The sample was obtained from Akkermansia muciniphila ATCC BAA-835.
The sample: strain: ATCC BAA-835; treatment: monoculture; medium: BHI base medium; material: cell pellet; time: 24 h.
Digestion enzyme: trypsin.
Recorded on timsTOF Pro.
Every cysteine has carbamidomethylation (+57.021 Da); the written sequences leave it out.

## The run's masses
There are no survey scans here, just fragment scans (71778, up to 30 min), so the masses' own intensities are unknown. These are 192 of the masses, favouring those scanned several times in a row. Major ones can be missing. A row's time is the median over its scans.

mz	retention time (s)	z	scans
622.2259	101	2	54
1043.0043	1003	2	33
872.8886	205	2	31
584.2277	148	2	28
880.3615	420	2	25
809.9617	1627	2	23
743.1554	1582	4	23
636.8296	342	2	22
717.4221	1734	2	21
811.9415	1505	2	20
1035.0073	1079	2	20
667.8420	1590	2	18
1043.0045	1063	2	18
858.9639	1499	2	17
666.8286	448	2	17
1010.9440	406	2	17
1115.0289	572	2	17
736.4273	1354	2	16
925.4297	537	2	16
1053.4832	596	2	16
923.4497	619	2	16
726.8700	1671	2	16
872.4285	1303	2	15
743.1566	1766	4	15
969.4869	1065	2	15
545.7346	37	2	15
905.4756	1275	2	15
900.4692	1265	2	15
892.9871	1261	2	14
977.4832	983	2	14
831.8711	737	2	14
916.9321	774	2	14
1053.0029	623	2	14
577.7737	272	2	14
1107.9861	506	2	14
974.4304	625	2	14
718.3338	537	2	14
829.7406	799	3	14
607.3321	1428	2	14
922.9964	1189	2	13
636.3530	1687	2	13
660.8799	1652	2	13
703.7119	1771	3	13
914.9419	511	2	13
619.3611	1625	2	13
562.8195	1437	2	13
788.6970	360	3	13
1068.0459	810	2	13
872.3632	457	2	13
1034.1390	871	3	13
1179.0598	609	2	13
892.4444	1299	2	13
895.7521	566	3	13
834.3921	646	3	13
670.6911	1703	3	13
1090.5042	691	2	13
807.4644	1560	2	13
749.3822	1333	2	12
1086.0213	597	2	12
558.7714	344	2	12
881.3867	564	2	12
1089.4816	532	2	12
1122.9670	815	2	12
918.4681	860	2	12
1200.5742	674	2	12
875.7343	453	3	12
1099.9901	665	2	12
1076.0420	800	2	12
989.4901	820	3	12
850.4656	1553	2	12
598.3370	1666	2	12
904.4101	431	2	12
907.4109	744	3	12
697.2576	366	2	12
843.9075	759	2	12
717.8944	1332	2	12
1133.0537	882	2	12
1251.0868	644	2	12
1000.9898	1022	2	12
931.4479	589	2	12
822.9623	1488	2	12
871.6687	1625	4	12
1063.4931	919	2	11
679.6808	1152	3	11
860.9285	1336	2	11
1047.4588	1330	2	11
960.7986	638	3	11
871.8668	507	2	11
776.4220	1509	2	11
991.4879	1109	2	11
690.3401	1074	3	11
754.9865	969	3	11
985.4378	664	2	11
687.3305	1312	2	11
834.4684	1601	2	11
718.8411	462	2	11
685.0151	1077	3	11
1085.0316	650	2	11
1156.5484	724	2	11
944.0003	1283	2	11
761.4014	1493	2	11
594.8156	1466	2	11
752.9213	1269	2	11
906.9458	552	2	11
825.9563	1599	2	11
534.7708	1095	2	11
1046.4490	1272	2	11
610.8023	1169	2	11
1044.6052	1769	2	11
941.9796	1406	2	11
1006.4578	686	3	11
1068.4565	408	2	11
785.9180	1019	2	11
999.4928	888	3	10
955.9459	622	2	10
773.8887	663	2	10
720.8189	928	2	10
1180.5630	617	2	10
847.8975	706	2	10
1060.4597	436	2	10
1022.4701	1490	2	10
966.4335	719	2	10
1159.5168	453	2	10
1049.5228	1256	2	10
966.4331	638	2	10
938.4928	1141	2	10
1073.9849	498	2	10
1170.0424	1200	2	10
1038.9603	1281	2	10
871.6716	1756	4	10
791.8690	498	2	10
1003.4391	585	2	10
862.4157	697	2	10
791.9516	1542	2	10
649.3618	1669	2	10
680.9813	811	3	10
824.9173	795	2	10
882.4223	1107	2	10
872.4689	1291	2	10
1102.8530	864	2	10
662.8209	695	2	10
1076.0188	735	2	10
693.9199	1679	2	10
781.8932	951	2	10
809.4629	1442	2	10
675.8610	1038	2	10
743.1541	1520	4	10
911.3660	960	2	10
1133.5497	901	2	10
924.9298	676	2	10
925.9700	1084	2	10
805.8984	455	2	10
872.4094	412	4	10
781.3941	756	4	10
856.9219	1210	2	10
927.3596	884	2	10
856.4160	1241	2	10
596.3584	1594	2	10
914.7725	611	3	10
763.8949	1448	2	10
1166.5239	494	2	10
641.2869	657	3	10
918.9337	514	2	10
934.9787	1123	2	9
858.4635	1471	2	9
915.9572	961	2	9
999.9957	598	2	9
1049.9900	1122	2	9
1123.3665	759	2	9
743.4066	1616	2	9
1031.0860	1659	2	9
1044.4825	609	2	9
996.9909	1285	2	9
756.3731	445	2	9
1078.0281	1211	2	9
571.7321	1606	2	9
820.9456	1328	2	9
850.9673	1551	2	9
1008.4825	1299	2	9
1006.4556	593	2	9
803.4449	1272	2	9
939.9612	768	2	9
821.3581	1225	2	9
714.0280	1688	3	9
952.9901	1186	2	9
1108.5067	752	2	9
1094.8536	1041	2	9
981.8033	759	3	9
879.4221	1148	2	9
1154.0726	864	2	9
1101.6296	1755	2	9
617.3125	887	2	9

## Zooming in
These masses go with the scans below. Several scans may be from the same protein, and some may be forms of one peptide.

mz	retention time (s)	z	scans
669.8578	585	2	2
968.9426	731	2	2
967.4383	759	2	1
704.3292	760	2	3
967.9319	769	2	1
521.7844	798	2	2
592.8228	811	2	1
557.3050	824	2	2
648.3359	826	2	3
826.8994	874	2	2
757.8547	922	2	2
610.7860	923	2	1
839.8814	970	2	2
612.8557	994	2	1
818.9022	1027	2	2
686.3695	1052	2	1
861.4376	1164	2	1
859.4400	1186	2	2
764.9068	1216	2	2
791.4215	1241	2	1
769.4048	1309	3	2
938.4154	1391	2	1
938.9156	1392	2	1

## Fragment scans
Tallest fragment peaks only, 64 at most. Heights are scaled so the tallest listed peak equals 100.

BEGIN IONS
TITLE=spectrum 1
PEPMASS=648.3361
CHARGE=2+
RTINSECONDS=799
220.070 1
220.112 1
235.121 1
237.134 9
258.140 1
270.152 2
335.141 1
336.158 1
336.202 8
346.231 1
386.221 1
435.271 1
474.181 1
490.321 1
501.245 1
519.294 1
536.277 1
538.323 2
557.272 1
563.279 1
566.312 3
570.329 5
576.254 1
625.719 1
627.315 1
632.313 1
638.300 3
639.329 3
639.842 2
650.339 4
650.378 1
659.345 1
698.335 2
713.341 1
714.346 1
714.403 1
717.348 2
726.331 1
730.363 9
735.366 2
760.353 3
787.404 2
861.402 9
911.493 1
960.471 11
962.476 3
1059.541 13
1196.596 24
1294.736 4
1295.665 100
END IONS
Identified fragments: y6 570.33; y7 730.36; y8 861.40; y9 960.47; y10 1059.54; y11 1196.60; b2 237.13; b3 336.20; b4 435.27; b5 566.31; b6 726.33; y7-NH3 713.34; p-H2O^2 639.33; p 1295.67
Likeliest peptide: VHVVMCGGPALR
Est. probability: 99%
Runners-up: n/a

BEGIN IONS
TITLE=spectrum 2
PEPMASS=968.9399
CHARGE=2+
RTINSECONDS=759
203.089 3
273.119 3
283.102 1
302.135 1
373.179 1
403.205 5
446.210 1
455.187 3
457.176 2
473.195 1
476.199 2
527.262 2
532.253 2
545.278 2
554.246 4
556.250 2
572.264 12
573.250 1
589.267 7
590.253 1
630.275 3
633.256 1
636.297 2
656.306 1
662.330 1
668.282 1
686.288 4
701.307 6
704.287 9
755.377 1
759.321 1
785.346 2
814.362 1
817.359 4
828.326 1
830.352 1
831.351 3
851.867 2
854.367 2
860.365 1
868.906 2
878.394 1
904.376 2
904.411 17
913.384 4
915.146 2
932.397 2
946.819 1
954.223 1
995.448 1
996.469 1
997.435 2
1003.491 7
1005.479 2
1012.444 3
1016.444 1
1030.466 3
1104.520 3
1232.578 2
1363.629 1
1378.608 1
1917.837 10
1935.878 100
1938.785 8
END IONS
Identified fragments: y4 403.21; y5 532.25; y6 589.27; y7 704.29; y9 904.41; y10 1003.49; y11 1104.52; b3 302.14; b5 473.20; b6 572.26; b7 701.31; b8 830.35; b10 1030.47; y7-H2O 686.29; b5-H2O 455.19; b6-H2O 554.25; b9-H2O 913.38; b10-H2O 1012.44; int TGN 273.12; b8+i 831.35
Likeliest peptide: EATGNVEETVSIDGEGNGR as its M+3 isotope
Est. probability: 99%
Runners-up: n/a

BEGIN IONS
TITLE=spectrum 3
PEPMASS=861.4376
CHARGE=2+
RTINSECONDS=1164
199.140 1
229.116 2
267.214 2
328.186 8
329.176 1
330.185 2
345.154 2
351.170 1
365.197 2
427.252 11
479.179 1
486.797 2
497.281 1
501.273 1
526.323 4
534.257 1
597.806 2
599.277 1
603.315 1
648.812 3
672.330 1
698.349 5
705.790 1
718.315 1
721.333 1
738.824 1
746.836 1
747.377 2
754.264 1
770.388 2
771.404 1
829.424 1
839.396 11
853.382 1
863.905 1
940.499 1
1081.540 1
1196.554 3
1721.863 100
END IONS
Identified fragments: y2 365.20; y7 839.40; y9 1081.54; y10 1196.55; y13^2 747.38; b2 229.12; b3 328.19; b4 427.25; b5 526.32; b7 770.39; b9 940.50; p 1721.86
Likeliest peptide: DLVVVDELGSSDKW[+3.9949]R
Est. probability: 85%
Runners-up: n/a

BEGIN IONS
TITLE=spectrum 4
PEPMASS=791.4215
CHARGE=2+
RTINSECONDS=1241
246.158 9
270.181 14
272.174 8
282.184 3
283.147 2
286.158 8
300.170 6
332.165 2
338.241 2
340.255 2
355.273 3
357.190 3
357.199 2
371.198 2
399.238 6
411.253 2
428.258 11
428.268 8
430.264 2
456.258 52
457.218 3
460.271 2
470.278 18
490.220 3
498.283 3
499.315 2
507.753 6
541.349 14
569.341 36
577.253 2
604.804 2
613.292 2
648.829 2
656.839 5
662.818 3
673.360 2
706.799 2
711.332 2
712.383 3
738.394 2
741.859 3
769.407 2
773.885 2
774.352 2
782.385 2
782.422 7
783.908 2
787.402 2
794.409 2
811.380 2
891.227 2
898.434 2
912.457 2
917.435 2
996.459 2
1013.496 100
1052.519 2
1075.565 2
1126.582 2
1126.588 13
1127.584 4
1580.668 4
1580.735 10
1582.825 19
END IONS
Identified fragments: y2 246.16; y6 673.36; y7 787.40; y9 1013.50; y10 1126.58; y11^2 656.84; b3 270.18; b4 456.26; b5 569.34; y8-H2O 898.43; y9-NH3 996.46; a5 541.35; p-H2O^2 782.42; int WI-CO 272.17; int WI 300.17; int AVW 357.19; int VWI 399.24; int AVWI 470.28
Likeliest peptide: VAVWIPENALQDAR
Est. probability: 90%
Runners-up: n/a

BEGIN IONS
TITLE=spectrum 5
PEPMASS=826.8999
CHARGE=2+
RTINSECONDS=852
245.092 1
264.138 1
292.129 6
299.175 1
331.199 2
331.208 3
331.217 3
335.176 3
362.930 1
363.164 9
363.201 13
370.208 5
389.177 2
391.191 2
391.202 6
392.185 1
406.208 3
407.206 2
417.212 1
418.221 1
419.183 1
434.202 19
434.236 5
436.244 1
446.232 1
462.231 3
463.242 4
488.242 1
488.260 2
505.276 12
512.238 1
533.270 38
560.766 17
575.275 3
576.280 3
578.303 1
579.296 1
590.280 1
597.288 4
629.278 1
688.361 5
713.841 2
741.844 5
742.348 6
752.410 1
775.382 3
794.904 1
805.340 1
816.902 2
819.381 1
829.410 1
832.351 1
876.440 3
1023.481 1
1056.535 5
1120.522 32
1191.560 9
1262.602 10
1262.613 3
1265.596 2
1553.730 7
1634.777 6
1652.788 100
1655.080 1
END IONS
Identified fragments: y3 331.21; y4 446.23; y5 575.28; y6 688.36; y7 775.38; y8 876.44; y9 1023.48; y9^2 512.24; y10 1120.52; y10^2 560.77; y11 1191.56; y12 1262.60; y14^2 741.84; y15 1553.73; b4 391.20; b5 462.23; b6 533.27; a4 363.20; a5 434.24; a6 505.28; p-CH4SO^2 794.90; p 1652.79; int AGY 292.13; int AGYA 363.16; y14^2+i 742.35
Likeliest peptide: VAGYAAPM[+15.9949]TSLEDGVR
Est. probability: 99%
Runners-up: n/a

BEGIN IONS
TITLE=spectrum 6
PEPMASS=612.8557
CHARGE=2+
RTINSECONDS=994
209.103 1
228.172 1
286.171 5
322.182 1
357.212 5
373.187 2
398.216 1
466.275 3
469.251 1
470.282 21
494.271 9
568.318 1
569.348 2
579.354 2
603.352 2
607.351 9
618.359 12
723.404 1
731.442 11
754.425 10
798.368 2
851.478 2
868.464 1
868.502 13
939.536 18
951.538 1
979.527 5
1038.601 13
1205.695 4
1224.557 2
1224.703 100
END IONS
Identified fragments: y5 618.36; y6 731.44; y7 868.50; y8 939.54; y8^2 470.28; y9 1038.60; y10^2 569.35; b3 286.17; b4 357.21; b5 494.27; b6 607.35; b7 754.43; b8 851.48; b9 979.53; y2-H2O 228.17; a5 466.28; a9 951.54; p 1224.70; int AH 209.10; int FPQ 373.19; int HIF 398.22; int AHIF 469.25
Likeliest peptide: SVVAHIFPQVK
Est. probability: 99%
Runners-up: n/a

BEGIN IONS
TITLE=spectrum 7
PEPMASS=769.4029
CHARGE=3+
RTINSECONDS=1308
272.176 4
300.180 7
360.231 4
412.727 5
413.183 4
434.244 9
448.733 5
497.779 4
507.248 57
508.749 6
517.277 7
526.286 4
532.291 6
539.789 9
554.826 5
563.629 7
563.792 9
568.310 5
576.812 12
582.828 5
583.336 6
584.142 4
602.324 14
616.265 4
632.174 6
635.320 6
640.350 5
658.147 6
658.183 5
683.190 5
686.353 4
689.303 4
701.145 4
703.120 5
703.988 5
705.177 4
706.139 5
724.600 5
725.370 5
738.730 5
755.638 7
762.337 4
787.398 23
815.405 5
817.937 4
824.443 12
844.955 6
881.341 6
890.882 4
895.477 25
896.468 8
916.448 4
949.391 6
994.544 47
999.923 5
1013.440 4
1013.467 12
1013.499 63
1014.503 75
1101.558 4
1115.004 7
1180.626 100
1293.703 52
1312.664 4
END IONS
Against scan 4, the neutral mass is about 724.36 Da heavier. Recurring here: that scan's y7 and y9. Moved by the same mass: scan 4's b3 to 994.54 (b10 here), b4 to 1180.63 (b11 here), b5 to 1293.70 (b12 here).
Identified fragments: y5 602.32; y7 787.40; y8 916.45; y9 1013.50; y9^2 507.25; y10^2 563.79; y11 1312.66; b3 360.23; b7 725.37; b8 824.44; b8^2 412.73; b9 895.48; b10 994.54; b10^2 497.78; b11 1180.63; b12 1293.70; y17-H2O^2 896.47; y9+i 1014.50
Likeliest peptide: FLVHGGNVAVWIPENALQDAR
Est. probability: 99%
Runners-up: n/a

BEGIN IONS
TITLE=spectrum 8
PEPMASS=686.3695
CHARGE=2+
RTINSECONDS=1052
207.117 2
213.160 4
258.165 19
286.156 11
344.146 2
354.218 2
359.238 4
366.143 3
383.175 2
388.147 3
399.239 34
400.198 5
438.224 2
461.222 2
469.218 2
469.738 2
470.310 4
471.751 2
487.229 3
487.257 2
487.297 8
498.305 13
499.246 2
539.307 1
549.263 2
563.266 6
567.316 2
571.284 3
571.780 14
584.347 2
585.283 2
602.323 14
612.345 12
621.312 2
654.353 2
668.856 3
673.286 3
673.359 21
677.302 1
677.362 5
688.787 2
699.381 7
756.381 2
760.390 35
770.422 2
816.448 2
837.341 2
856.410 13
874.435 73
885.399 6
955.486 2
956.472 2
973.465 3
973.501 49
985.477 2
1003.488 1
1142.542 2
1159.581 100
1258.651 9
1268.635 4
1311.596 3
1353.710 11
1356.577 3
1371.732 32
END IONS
Identified fragments: y3 359.24; y4 487.30; y5 602.32; y6 673.36; y7 760.39; y8 874.44; y9 973.50; y9^2 487.26; y10 1159.58; y11 1258.65; b2 213.16; b3 399.24; b4 498.31; b5 612.35; b6 699.38; b7 770.42; y9-H2O 955.49; y9-NH3 956.47; y10-NH3 1142.54; y10-H2O^2 571.28; y10-NH3^2 571.78; y11-NH3^2 621.31; a4 470.31; p-H2O^2 677.36; p 1371.73; int VW 286.16; int NSAD 388.15; int WVN 400.20; int WVNS 487.23
Likeliest peptide: LVWVNSADQAIR
Est. probability: 99%
Runners-up: n/a

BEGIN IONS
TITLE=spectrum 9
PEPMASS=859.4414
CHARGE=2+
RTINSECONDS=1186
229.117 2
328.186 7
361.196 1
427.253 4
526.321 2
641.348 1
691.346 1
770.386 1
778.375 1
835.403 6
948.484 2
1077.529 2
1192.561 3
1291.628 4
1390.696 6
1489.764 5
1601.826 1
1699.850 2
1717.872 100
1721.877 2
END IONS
Compared with scan 3, the neutral mass is about 3.99 Da lighter. Shared peaks include scan 3's b2, b3, b4, b5 and b7. Shifted by that mass: that scan's y2 to 361.20, y7 to 835.40, y9 to 1077.53, y10 to 1192.56.
Identified fragments: y2 361.20; y5 691.35; y6 778.38; y7 835.40; y8 948.48; y9 1077.53; y10 1192.56; y11 1291.63; y12 1390.70; y13 1489.76; b2 229.12; b3 328.19; b4 427.25; b5 526.32; b6 641.35; b7 770.39; p 1717.87
Likeliest peptide: DLVVVDELGSSDKWR
Est. probability: 99%
Runners-up: n/a

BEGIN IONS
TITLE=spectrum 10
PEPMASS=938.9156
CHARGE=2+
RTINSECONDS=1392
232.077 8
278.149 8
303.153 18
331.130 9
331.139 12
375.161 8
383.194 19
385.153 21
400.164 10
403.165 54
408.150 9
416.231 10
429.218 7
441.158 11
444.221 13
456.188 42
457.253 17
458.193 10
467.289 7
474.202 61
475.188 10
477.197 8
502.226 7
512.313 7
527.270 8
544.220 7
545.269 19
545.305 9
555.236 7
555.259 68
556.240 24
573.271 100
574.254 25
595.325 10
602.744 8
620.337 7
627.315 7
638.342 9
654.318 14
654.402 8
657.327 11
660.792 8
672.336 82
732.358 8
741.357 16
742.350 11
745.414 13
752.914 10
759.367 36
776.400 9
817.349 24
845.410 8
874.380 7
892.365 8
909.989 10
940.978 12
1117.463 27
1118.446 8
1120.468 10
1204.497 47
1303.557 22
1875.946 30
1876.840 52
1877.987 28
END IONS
Identified fragments: y2 278.15; y4 556.24; y9 1117.46; y10 1204.50; y10^2 602.74; y11 1303.56; y14^2 817.35; b3 403.17; b4 474.20; b5 573.27; b6 672.34; b7 759.37; b3-H2O 385.15; b4-H2O 456.19; b5-H2O 555.26; b6-H2O 654.32; b7-H2O 741.36; a3 375.16; a5 545.27; int CAV 331.14
Likeliest peptide: ELCAVVSPEGMFDYMK as its M+1 isotope
Est. probability: 99%
Runners-up: n/a

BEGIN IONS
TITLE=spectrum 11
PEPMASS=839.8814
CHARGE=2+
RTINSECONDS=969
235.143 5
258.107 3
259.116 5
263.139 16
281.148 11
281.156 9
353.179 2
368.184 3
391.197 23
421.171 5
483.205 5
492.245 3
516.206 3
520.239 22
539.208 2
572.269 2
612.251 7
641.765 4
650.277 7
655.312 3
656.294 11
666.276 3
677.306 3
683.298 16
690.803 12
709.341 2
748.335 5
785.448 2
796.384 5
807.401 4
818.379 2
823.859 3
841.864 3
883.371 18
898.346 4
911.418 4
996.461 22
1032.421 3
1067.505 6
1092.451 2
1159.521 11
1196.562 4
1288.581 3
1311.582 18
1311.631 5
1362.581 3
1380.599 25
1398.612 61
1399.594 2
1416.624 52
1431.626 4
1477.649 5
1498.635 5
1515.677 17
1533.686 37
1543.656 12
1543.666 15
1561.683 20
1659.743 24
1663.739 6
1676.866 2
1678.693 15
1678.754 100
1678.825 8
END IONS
Identified fragments: y2 281.15; y3 368.18; y4 483.21; y5 612.25; y7 883.37; y8 996.46; y9 1159.52; y10 1288.58; y11 1416.62; y12 1515.68; b2 263.14; b3 391.20; b4 520.24; b5 683.30; b6 796.38; b7 911.42; b8 1067.51; b9 1196.56; b10 1311.58; b10^2 656.29; b11 1398.61; b12 1561.68; y11-NH3 1399.59; b5-NH3 666.28; b11-H2O 1380.60; b11-H2O^2 690.80; b12-H2O 1543.67; a2 235.14; a4 492.25; a12 1533.69; p 1678.75; int QE 258.11; int QEY 421.17; int DRED 516.21
Likeliest peptide: YVQEYLDREDSYV
Est. probability: 99%
Runners-up: n/a

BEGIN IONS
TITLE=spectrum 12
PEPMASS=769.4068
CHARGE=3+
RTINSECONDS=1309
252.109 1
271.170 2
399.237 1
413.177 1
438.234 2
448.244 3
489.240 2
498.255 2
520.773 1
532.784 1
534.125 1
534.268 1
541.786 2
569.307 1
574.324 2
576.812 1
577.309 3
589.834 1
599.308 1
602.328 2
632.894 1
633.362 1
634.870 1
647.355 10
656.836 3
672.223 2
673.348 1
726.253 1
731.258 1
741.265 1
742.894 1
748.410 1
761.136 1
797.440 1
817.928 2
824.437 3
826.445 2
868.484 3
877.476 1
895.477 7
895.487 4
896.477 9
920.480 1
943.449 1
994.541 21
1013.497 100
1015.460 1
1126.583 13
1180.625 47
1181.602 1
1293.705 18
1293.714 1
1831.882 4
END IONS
The same precursor as scan 7 and at about the same time. The peaks in common include that scan's b8, b9, b10, b11, b12, y5 and y9.
Identified fragments: y4 489.24; y5 602.33; y9 1013.50; y10 1126.58; y11^2 656.84; b8 824.44; b9 895.48; b9^2 448.24; b10 994.54; b11 1180.63; b12 1293.71; b12^2 647.36; y9-H2O^2 498.26; b9-H2O 877.48; int HGG 252.11; int VWI 399.24
Likeliest peptide: FLVHGGNVAVWIPENALQDAR
Est. probability: 90%
Runners-up: n/a

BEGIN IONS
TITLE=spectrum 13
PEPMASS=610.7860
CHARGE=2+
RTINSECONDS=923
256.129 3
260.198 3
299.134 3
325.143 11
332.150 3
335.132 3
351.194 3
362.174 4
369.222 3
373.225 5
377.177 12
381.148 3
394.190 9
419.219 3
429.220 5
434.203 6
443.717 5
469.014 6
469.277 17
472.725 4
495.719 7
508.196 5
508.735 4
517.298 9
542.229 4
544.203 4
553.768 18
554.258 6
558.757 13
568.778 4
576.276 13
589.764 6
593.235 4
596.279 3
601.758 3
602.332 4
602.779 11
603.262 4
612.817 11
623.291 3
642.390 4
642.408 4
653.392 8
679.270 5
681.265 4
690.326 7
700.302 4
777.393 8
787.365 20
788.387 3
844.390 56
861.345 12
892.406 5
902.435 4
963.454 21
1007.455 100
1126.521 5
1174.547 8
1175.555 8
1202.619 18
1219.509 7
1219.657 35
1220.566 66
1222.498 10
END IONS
Identified fragments: y4 576.28; y5 690.33; y6 787.37; y6^2 394.19; y7 844.39; y8 1007.46; y9^2 553.77; b3 377.18; b4 434.20; y3-H2O 429.22; y8-NH3^2 495.72; p 1220.57
Likeliest peptide: NVYGPNEYHK
Est. probability: 99%
Runners-up: n/a

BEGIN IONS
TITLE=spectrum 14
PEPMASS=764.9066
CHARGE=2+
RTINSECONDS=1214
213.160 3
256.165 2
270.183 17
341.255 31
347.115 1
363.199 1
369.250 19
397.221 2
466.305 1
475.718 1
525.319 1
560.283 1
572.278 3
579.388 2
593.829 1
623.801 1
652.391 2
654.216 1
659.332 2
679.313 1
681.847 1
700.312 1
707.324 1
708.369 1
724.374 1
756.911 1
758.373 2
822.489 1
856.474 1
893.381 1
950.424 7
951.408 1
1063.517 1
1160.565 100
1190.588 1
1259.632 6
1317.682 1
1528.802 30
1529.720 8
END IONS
Identified fragments: y3 363.20; y6 707.32; y8 950.42; y8^2 475.72; y9 1063.52; y10 1160.57; y11 1259.63; y13^2 708.37; b2 213.16; b3 270.18; b4 369.25; b5 466.31; b6 579.39; b8 822.49; y10-NH3^2 572.28; a4 341.26; int VGV 256.17; int PLW 397.22
Likeliest peptide: IVGVPLWGNTESTR
Est. probability: 99%
Runners-up: n/a

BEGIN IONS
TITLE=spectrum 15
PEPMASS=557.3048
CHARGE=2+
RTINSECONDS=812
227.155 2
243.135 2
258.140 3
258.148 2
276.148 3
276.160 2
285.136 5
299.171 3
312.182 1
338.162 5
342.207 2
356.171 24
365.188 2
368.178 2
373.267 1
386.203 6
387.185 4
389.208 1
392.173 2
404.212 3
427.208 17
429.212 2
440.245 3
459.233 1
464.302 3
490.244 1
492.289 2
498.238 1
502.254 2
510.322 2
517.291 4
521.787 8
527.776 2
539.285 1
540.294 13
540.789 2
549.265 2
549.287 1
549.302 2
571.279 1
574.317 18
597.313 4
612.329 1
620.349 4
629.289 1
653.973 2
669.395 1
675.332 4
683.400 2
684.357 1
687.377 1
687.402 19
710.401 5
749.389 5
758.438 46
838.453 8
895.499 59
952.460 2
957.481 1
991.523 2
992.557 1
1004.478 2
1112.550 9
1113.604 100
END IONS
Identified fragments: y3 404.21; y4 517.29; y5 574.32; y6 687.40; y7 758.44; y8 895.50; y9^2 521.79; b3 356.17; b4 427.21; b5 540.29; b6 597.31; b7 710.40; b8 838.45; y2-H2O 258.15; y3-H2O 386.20; y3-NH3 387.19; y6-H2O 669.40; b3-H2O 338.16; p 1113.60; int FH 285.14; int GLQ 299.17
Likeliest peptide: AFHALGLQEK
Est. probability: 99%
Runners-up: n/a

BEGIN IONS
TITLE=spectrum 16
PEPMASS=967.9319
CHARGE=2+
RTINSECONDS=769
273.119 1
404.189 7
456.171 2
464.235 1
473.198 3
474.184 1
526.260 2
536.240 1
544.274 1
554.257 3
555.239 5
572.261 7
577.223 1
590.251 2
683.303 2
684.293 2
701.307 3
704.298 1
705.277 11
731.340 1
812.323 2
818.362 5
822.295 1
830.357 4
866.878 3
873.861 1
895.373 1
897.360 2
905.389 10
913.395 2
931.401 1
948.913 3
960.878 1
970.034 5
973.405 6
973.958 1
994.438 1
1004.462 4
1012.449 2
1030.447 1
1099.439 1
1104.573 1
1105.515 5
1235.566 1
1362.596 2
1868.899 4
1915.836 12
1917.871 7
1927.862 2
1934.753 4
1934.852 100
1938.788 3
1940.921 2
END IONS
Identified fragments: y4 404.19; y6 590.25; y7 705.28; y8 818.36; y9 905.39; y10 1004.46; y11 1105.52; b5 473.20; b6 572.26; b7 701.31; b8 830.36; b9 931.40; b5-NH3 456.17; b6-H2O 554.26; b6-NH3 555.24; b7-H2O 683.30; b9-H2O 913.40; b10-H2O 1012.45; a6 544.27; p 1934.85; int TGN 273.12
Likeliest peptide: EATGNVEETVSIDGEGN[+0.9840]GR
Est. probability: 95%
Runners-up: n/a

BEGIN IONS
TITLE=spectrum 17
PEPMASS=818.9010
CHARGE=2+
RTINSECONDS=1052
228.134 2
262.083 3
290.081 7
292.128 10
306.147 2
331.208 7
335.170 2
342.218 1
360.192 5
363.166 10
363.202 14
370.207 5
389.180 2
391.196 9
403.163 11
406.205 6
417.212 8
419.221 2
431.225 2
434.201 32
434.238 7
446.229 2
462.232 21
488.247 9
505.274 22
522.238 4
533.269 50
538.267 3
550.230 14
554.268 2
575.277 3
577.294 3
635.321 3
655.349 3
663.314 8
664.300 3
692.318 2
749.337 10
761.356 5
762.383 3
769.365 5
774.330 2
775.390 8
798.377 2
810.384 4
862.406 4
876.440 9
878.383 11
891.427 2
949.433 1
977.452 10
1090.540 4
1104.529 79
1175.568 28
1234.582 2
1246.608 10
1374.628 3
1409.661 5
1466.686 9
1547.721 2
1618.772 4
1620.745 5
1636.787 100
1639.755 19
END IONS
Relative to scan 5, this peptide measures about 16.00 Da lighter. Shared peaks include that scan's b4, b5, b6, y3, y4, y5, y7 and y8. Moved by the same mass: that scan's y10 to 1104.53, y11 to 1175.57, y12 to 1246.61.
Identified fragments: y3 331.21; y4 446.23; y5 575.28; y7 775.39; y8 876.44; y10 1104.53; y11 1175.57; y12 1246.61; y13 1409.66; y14 1466.69; y15^2 769.37; b3 228.13; b4 391.20; b5 462.23; b6 533.27; b8 761.36; b9 862.41; b10 949.43; a4 363.20; a5 434.24; a6 505.27; p-NH3^2 810.38; p 1636.79; int AGY 292.13; int AGYA 363.17
Likeliest peptide: VAGYAAPMTSLEDGVR
Est. probability: 99%
Runners-up: n/a

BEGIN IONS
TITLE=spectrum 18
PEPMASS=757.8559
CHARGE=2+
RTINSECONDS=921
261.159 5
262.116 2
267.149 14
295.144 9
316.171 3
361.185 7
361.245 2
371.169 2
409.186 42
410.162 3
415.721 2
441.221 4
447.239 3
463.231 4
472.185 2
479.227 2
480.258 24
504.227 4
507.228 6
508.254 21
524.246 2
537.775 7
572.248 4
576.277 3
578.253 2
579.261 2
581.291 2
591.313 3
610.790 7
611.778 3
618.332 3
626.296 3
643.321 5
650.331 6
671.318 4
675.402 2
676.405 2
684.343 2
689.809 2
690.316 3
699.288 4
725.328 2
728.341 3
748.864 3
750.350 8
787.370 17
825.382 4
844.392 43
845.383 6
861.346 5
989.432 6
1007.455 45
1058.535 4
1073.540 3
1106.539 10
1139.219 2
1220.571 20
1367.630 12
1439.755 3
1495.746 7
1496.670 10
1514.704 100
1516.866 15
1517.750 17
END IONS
Relative to scan 13, this peptide measures about 294.14 Da heavier. Recurring here: that scan's y4, y5, y6, y7 and y8. Moved by the same mass: scan 13's b3 to 671.32 (b5 here), b4 to 728.34 (b6 here).
Identified fragments: y3 447.24; y4 576.28; y5 690.32; y6 787.37; y7 844.39; y8 1007.46; y8^2 504.23; y9 1106.54; y10 1220.57; y10^2 610.79; y11 1367.63; b2 295.14; b3 409.19; b4 508.25; b5 671.32; b6 728.34; b7 825.38; y8-H2O 989.43; a2 267.15; a4 480.26; a5 643.32; p 1514.70; int FN 262.12; int FNV 361.19; int FNVY 524.25
Likeliest peptide: FFNVYGPNEYHK
Est. probability: 99%
Runners-up: n/a

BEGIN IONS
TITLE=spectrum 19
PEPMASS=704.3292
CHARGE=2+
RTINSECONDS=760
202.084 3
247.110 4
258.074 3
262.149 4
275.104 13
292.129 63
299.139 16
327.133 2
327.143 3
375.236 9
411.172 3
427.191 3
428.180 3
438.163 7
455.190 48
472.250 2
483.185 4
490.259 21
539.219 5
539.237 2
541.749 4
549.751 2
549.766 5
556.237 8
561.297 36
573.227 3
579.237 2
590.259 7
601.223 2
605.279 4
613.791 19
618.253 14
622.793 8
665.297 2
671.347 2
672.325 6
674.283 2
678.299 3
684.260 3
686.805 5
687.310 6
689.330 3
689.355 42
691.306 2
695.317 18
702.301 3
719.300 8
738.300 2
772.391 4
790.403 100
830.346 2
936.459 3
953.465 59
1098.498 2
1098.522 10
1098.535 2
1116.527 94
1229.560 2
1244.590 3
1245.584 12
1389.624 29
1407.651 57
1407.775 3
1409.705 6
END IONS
Identified fragments: y2 262.15; y3 375.24; y4 490.26; y5 561.30; y6 689.36; y7 790.40; y8 953.47; y9 1116.53; y10 1244.59; y10^2 622.79; b2 292.13; b3 455.19; b4 618.25; b5 719.30; y4-H2O 472.25; y6-H2O 671.35; y6-NH3 672.33; y7-H2O 772.39; y9-H2O 1098.52; y9-H2O^2 549.77; y10-H2O^2 613.79; b2-NH3 275.10; b3-NH3 438.16; b4-NH3 601.22; a3 427.19; a4 590.26; a5 691.31; p-H2O^2 695.32; p 1407.65; int YY-CO 299.14; int YY 327.13; int YYT 428.18; int QYYT 556.24
Likeliest peptide: YQYYTQADLSR
Est. probability: 99%
Runners-up: n/a

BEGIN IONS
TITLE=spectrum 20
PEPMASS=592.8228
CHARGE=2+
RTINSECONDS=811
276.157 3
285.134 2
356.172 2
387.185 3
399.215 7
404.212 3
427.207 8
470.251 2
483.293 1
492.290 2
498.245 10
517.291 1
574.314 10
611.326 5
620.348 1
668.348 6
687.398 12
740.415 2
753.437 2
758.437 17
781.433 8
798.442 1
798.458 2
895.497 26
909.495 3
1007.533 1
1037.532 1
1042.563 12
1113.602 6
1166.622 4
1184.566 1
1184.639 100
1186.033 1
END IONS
Compared with scan 15, this peptide measures about 71.04 Da heavier. Shared peaks include that scan's y3, y4, y5, y6, y7 and y8. Moved by the same mass: that scan's b3 to 427.21 (b4 here), b4 to 498.25 (b5 here), b5 to 611.33 (b6 here), b6 to 668.35 (b7 here), b7 to 781.43 (b8 here).
Identified fragments: y2 276.16; y3 404.21; y4 517.29; y5 574.31; y6 687.40; y7 758.44; y8 895.50; y9 1042.56; y10 1113.60; b4 427.21; b5 498.25; b6 611.33; b7 668.35; b8 781.43; b9 909.50; y3-NH3 387.19; a4 399.22; a5 470.25; a8 753.44; p 1184.64; int FH 285.13; int AFH 356.17
Likeliest peptide: AAFHALGLQEK
Est. probability: 99%
Runners-up: n/a

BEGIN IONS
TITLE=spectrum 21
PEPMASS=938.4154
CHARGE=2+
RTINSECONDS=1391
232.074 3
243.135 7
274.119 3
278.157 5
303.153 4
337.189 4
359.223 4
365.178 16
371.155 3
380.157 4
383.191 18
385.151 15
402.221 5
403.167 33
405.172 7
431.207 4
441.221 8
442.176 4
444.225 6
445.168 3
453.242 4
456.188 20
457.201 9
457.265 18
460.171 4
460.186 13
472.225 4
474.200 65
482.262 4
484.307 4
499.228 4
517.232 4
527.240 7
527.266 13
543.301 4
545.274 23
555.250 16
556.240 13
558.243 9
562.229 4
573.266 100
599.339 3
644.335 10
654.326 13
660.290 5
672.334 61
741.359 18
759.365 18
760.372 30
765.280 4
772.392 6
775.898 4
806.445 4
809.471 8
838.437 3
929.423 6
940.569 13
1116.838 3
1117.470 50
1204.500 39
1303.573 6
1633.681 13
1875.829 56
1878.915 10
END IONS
Identified fragments: y2 278.16; y3 441.22; y4 556.24; y9 1117.47; y10 1204.50; y11 1303.57; y14 1633.68; b2 243.14; b3 403.17; b4 474.20; b5 573.27; b6 672.33; b7 759.37; b3-H2O 385.15; b4-H2O 456.19; b5-H2O 555.25; b6-H2O 654.33; b7-H2O 741.36; a5 545.27; p-H2O^2 929.42; p 1875.83; int CA 232.07; int SPEG 371.16; int LCAV 444.23; int PEGMF 562.23
Likeliest peptide: ELCAVVSPEGMFDYMK
Est. probability: 99%
Runners-up: n/a

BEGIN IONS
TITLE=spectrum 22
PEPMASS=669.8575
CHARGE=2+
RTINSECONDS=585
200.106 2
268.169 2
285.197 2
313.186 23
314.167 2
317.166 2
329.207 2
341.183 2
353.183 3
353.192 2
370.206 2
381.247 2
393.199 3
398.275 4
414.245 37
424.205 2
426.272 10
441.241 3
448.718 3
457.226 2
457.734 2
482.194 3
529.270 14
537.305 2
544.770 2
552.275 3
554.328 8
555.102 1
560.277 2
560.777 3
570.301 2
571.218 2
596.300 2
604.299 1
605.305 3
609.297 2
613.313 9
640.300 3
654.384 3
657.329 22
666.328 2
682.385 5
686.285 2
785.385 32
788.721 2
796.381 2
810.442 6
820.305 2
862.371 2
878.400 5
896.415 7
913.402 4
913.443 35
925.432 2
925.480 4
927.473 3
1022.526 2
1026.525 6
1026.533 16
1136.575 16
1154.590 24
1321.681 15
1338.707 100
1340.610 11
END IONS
Identified fragments: y4 414.25; y5 529.27; y6 657.33; y7 785.39; y7^2 393.20; y8 913.44; y8^2 457.23; y9 1026.53; y10 1154.59; y11^2 613.31; b3 313.19; b4 426.27; b5 554.33; b6 682.39; b7 810.44; b8 925.48; b9 1022.53; y6-NH3 640.30; y8-NH3 896.42; y8-NH3^2 448.72; y10-H2O 1136.58; b5-NH3 537.31; a3 285.20; a4 398.28; p 1338.71; int QIQ 370.21
Likeliest peptide: IAQIQQQDPAAR
Est. probability: 99%
Runners-up: n/a

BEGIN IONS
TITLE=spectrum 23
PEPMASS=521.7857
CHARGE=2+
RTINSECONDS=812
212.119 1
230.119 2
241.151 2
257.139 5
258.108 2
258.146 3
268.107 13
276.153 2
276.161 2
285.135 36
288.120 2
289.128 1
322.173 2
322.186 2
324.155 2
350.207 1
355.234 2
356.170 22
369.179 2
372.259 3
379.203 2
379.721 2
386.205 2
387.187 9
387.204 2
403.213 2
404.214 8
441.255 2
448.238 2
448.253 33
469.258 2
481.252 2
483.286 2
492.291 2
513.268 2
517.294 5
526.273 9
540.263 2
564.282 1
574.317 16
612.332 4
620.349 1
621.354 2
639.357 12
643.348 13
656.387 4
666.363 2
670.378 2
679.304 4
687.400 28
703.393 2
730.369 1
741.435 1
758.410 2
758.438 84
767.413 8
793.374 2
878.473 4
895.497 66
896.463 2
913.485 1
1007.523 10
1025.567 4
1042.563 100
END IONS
Compared with scan 15, this peptide measures about 71.04 Da lighter. Shared peaks include that scan's y3, y4, y5, y6, y7 and y8. Moved by the same mass: scan 15's b3 to 285.14 (b2 here), b4 to 356.17 (b3 here), b5 to 469.26 (b4 here), b6 to 526.27 (b5 here), b7 to 639.36 (b6 here).
Identified fragments: y2 276.15; y3 404.21; y4 517.29; y5 574.32; y6 687.40; y7 758.44; y7^2 379.72; y8 895.50; y8^2 448.25; b2 285.14; b3 356.17; b4 469.26; b5 526.27; b6 639.36; b7 767.41; b8 896.46; y2-H2O 258.15; y3-H2O 386.21; y3-NH3 387.19; y6-NH3 670.38; y8-NH3 878.47; b6-H2O 621.35; a2 257.14; p-NH3^2 513.27; p 1042.56; int QE 258.11; int HAL 322.19; int ALGL 355.23
Likeliest peptide: FHALGLQEK
Est. probability: 99%
Runners-up: n/a

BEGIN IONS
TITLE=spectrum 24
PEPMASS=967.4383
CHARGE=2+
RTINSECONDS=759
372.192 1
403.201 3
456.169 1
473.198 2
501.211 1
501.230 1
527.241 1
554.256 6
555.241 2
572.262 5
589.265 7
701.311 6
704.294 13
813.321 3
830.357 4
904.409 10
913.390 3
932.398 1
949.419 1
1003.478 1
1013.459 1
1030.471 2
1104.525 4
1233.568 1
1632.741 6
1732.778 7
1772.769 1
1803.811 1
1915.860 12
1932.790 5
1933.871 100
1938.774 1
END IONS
Compared with scan 16, this peptide measures about 0.99 Da lighter. Shared peaks include that scan's b5, b6, b7 and b8. Shifted by that mass: scan 16's y4 to 403.20, y6 to 589.27, y7 to 704.29, y9 to 904.41, y10 to 1003.48.
Identified fragments: y4 403.20; y6 589.27; y7 704.29; y9 904.41; y10 1003.48; y11 1104.53; y12 1233.57; y16 1632.74; b5 473.20; b6 572.26; b7 701.31; b8 830.36; b10 1030.47; b5-NH3 456.17; b6-H2O 554.26; b6-NH3 555.24; b8-NH3 813.32; b9-H2O 913.39; p 1933.87
Likeliest peptide: EATGNVEETVSIDGEGNGR
Est. probability: 99%
Runners-up: n/a

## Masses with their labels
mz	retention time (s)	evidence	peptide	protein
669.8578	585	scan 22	IAQIQQQDPAAR	Uncharacterized protein (B2URK7)
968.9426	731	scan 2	EATGNVEETVSIDGEGNGR as its M+3 isotope	Alpha amylase catalytic region (B2UN19)
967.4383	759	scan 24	EATGNVEETVSIDGEGNGR	Alpha amylase catalytic region (B2UN19)
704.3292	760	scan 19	YQYYTQADLSR	hldD
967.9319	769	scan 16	EATGNVEETVSIDGEGN[+0.9840]GR	Alpha amylase catalytic region (B2UN19)
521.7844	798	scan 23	FHALGLQEK	hldD
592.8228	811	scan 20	AAFHALGLQEK	hldD
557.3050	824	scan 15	AFHALGLQEK	hldD
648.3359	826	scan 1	VHVVMCGGPALR	Uncharacterized protein (B2URK7)
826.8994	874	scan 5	VAGYAAPM[+15.9949]TSLEDGVR	hldD
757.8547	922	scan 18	FFNVYGPNEYHK	hldD
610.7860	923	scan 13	NVYGPNEYHK	hldD
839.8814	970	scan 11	YVQEYLDREDSYV	hldD
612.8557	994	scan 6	SVVAHIFPQVK	hldD
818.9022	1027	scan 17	VAGYAAPMTSLEDGVR	hldD
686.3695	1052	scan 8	LVWVNSADQAIR	Uncharacterized protein (B2URK7)
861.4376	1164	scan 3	DLVVVDELGSSDKW[+3.9949]R	hldD
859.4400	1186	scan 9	DLVVVDELGSSDKWR	hldD
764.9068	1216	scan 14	IVGVPLWGNTESTR	Uncharacterized protein (B2URK7)
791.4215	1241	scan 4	VAVWIPENALQDAR	Alpha amylase catalytic region (B2UN19)
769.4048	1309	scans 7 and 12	FLVHGGNVAVWIPENALQDAR	Alpha amylase catalytic region (B2UN19)
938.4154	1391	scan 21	ELCAVVSPEGMFDYMK	hldD
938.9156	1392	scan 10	ELCAVVSPEGMFDYMK as its M+1 isotope	hldD

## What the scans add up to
- Scans 1, 8, 14 and 22: 4 peptides of Uncharacterized protein (Amuc_1267, B2URK7). These scans cover residues 22-33, 60-71, 107-118 and 198-211 of its 229 residues.
- Scans 2, 4, 7, 12, 16 and 24: 3 peptides of Alpha amylase catalytic region (Amuc_1812, B2UN19). These scans cover residues 448-487 of its 492 residues.
- Scans 3, 5, 6, 9, 10, 11, 13, 15, 17, 18, 19, 20, 21 and 23: 11 peptides of ADP-L-glycero-D-manno-heptose-6-epimerase (hldD, B2UQ57). These scans cover residues 26-40, 46-61, 173-184, 189-199, 262-272, 286-296, 299-314 and 316-328 of its 328 residues.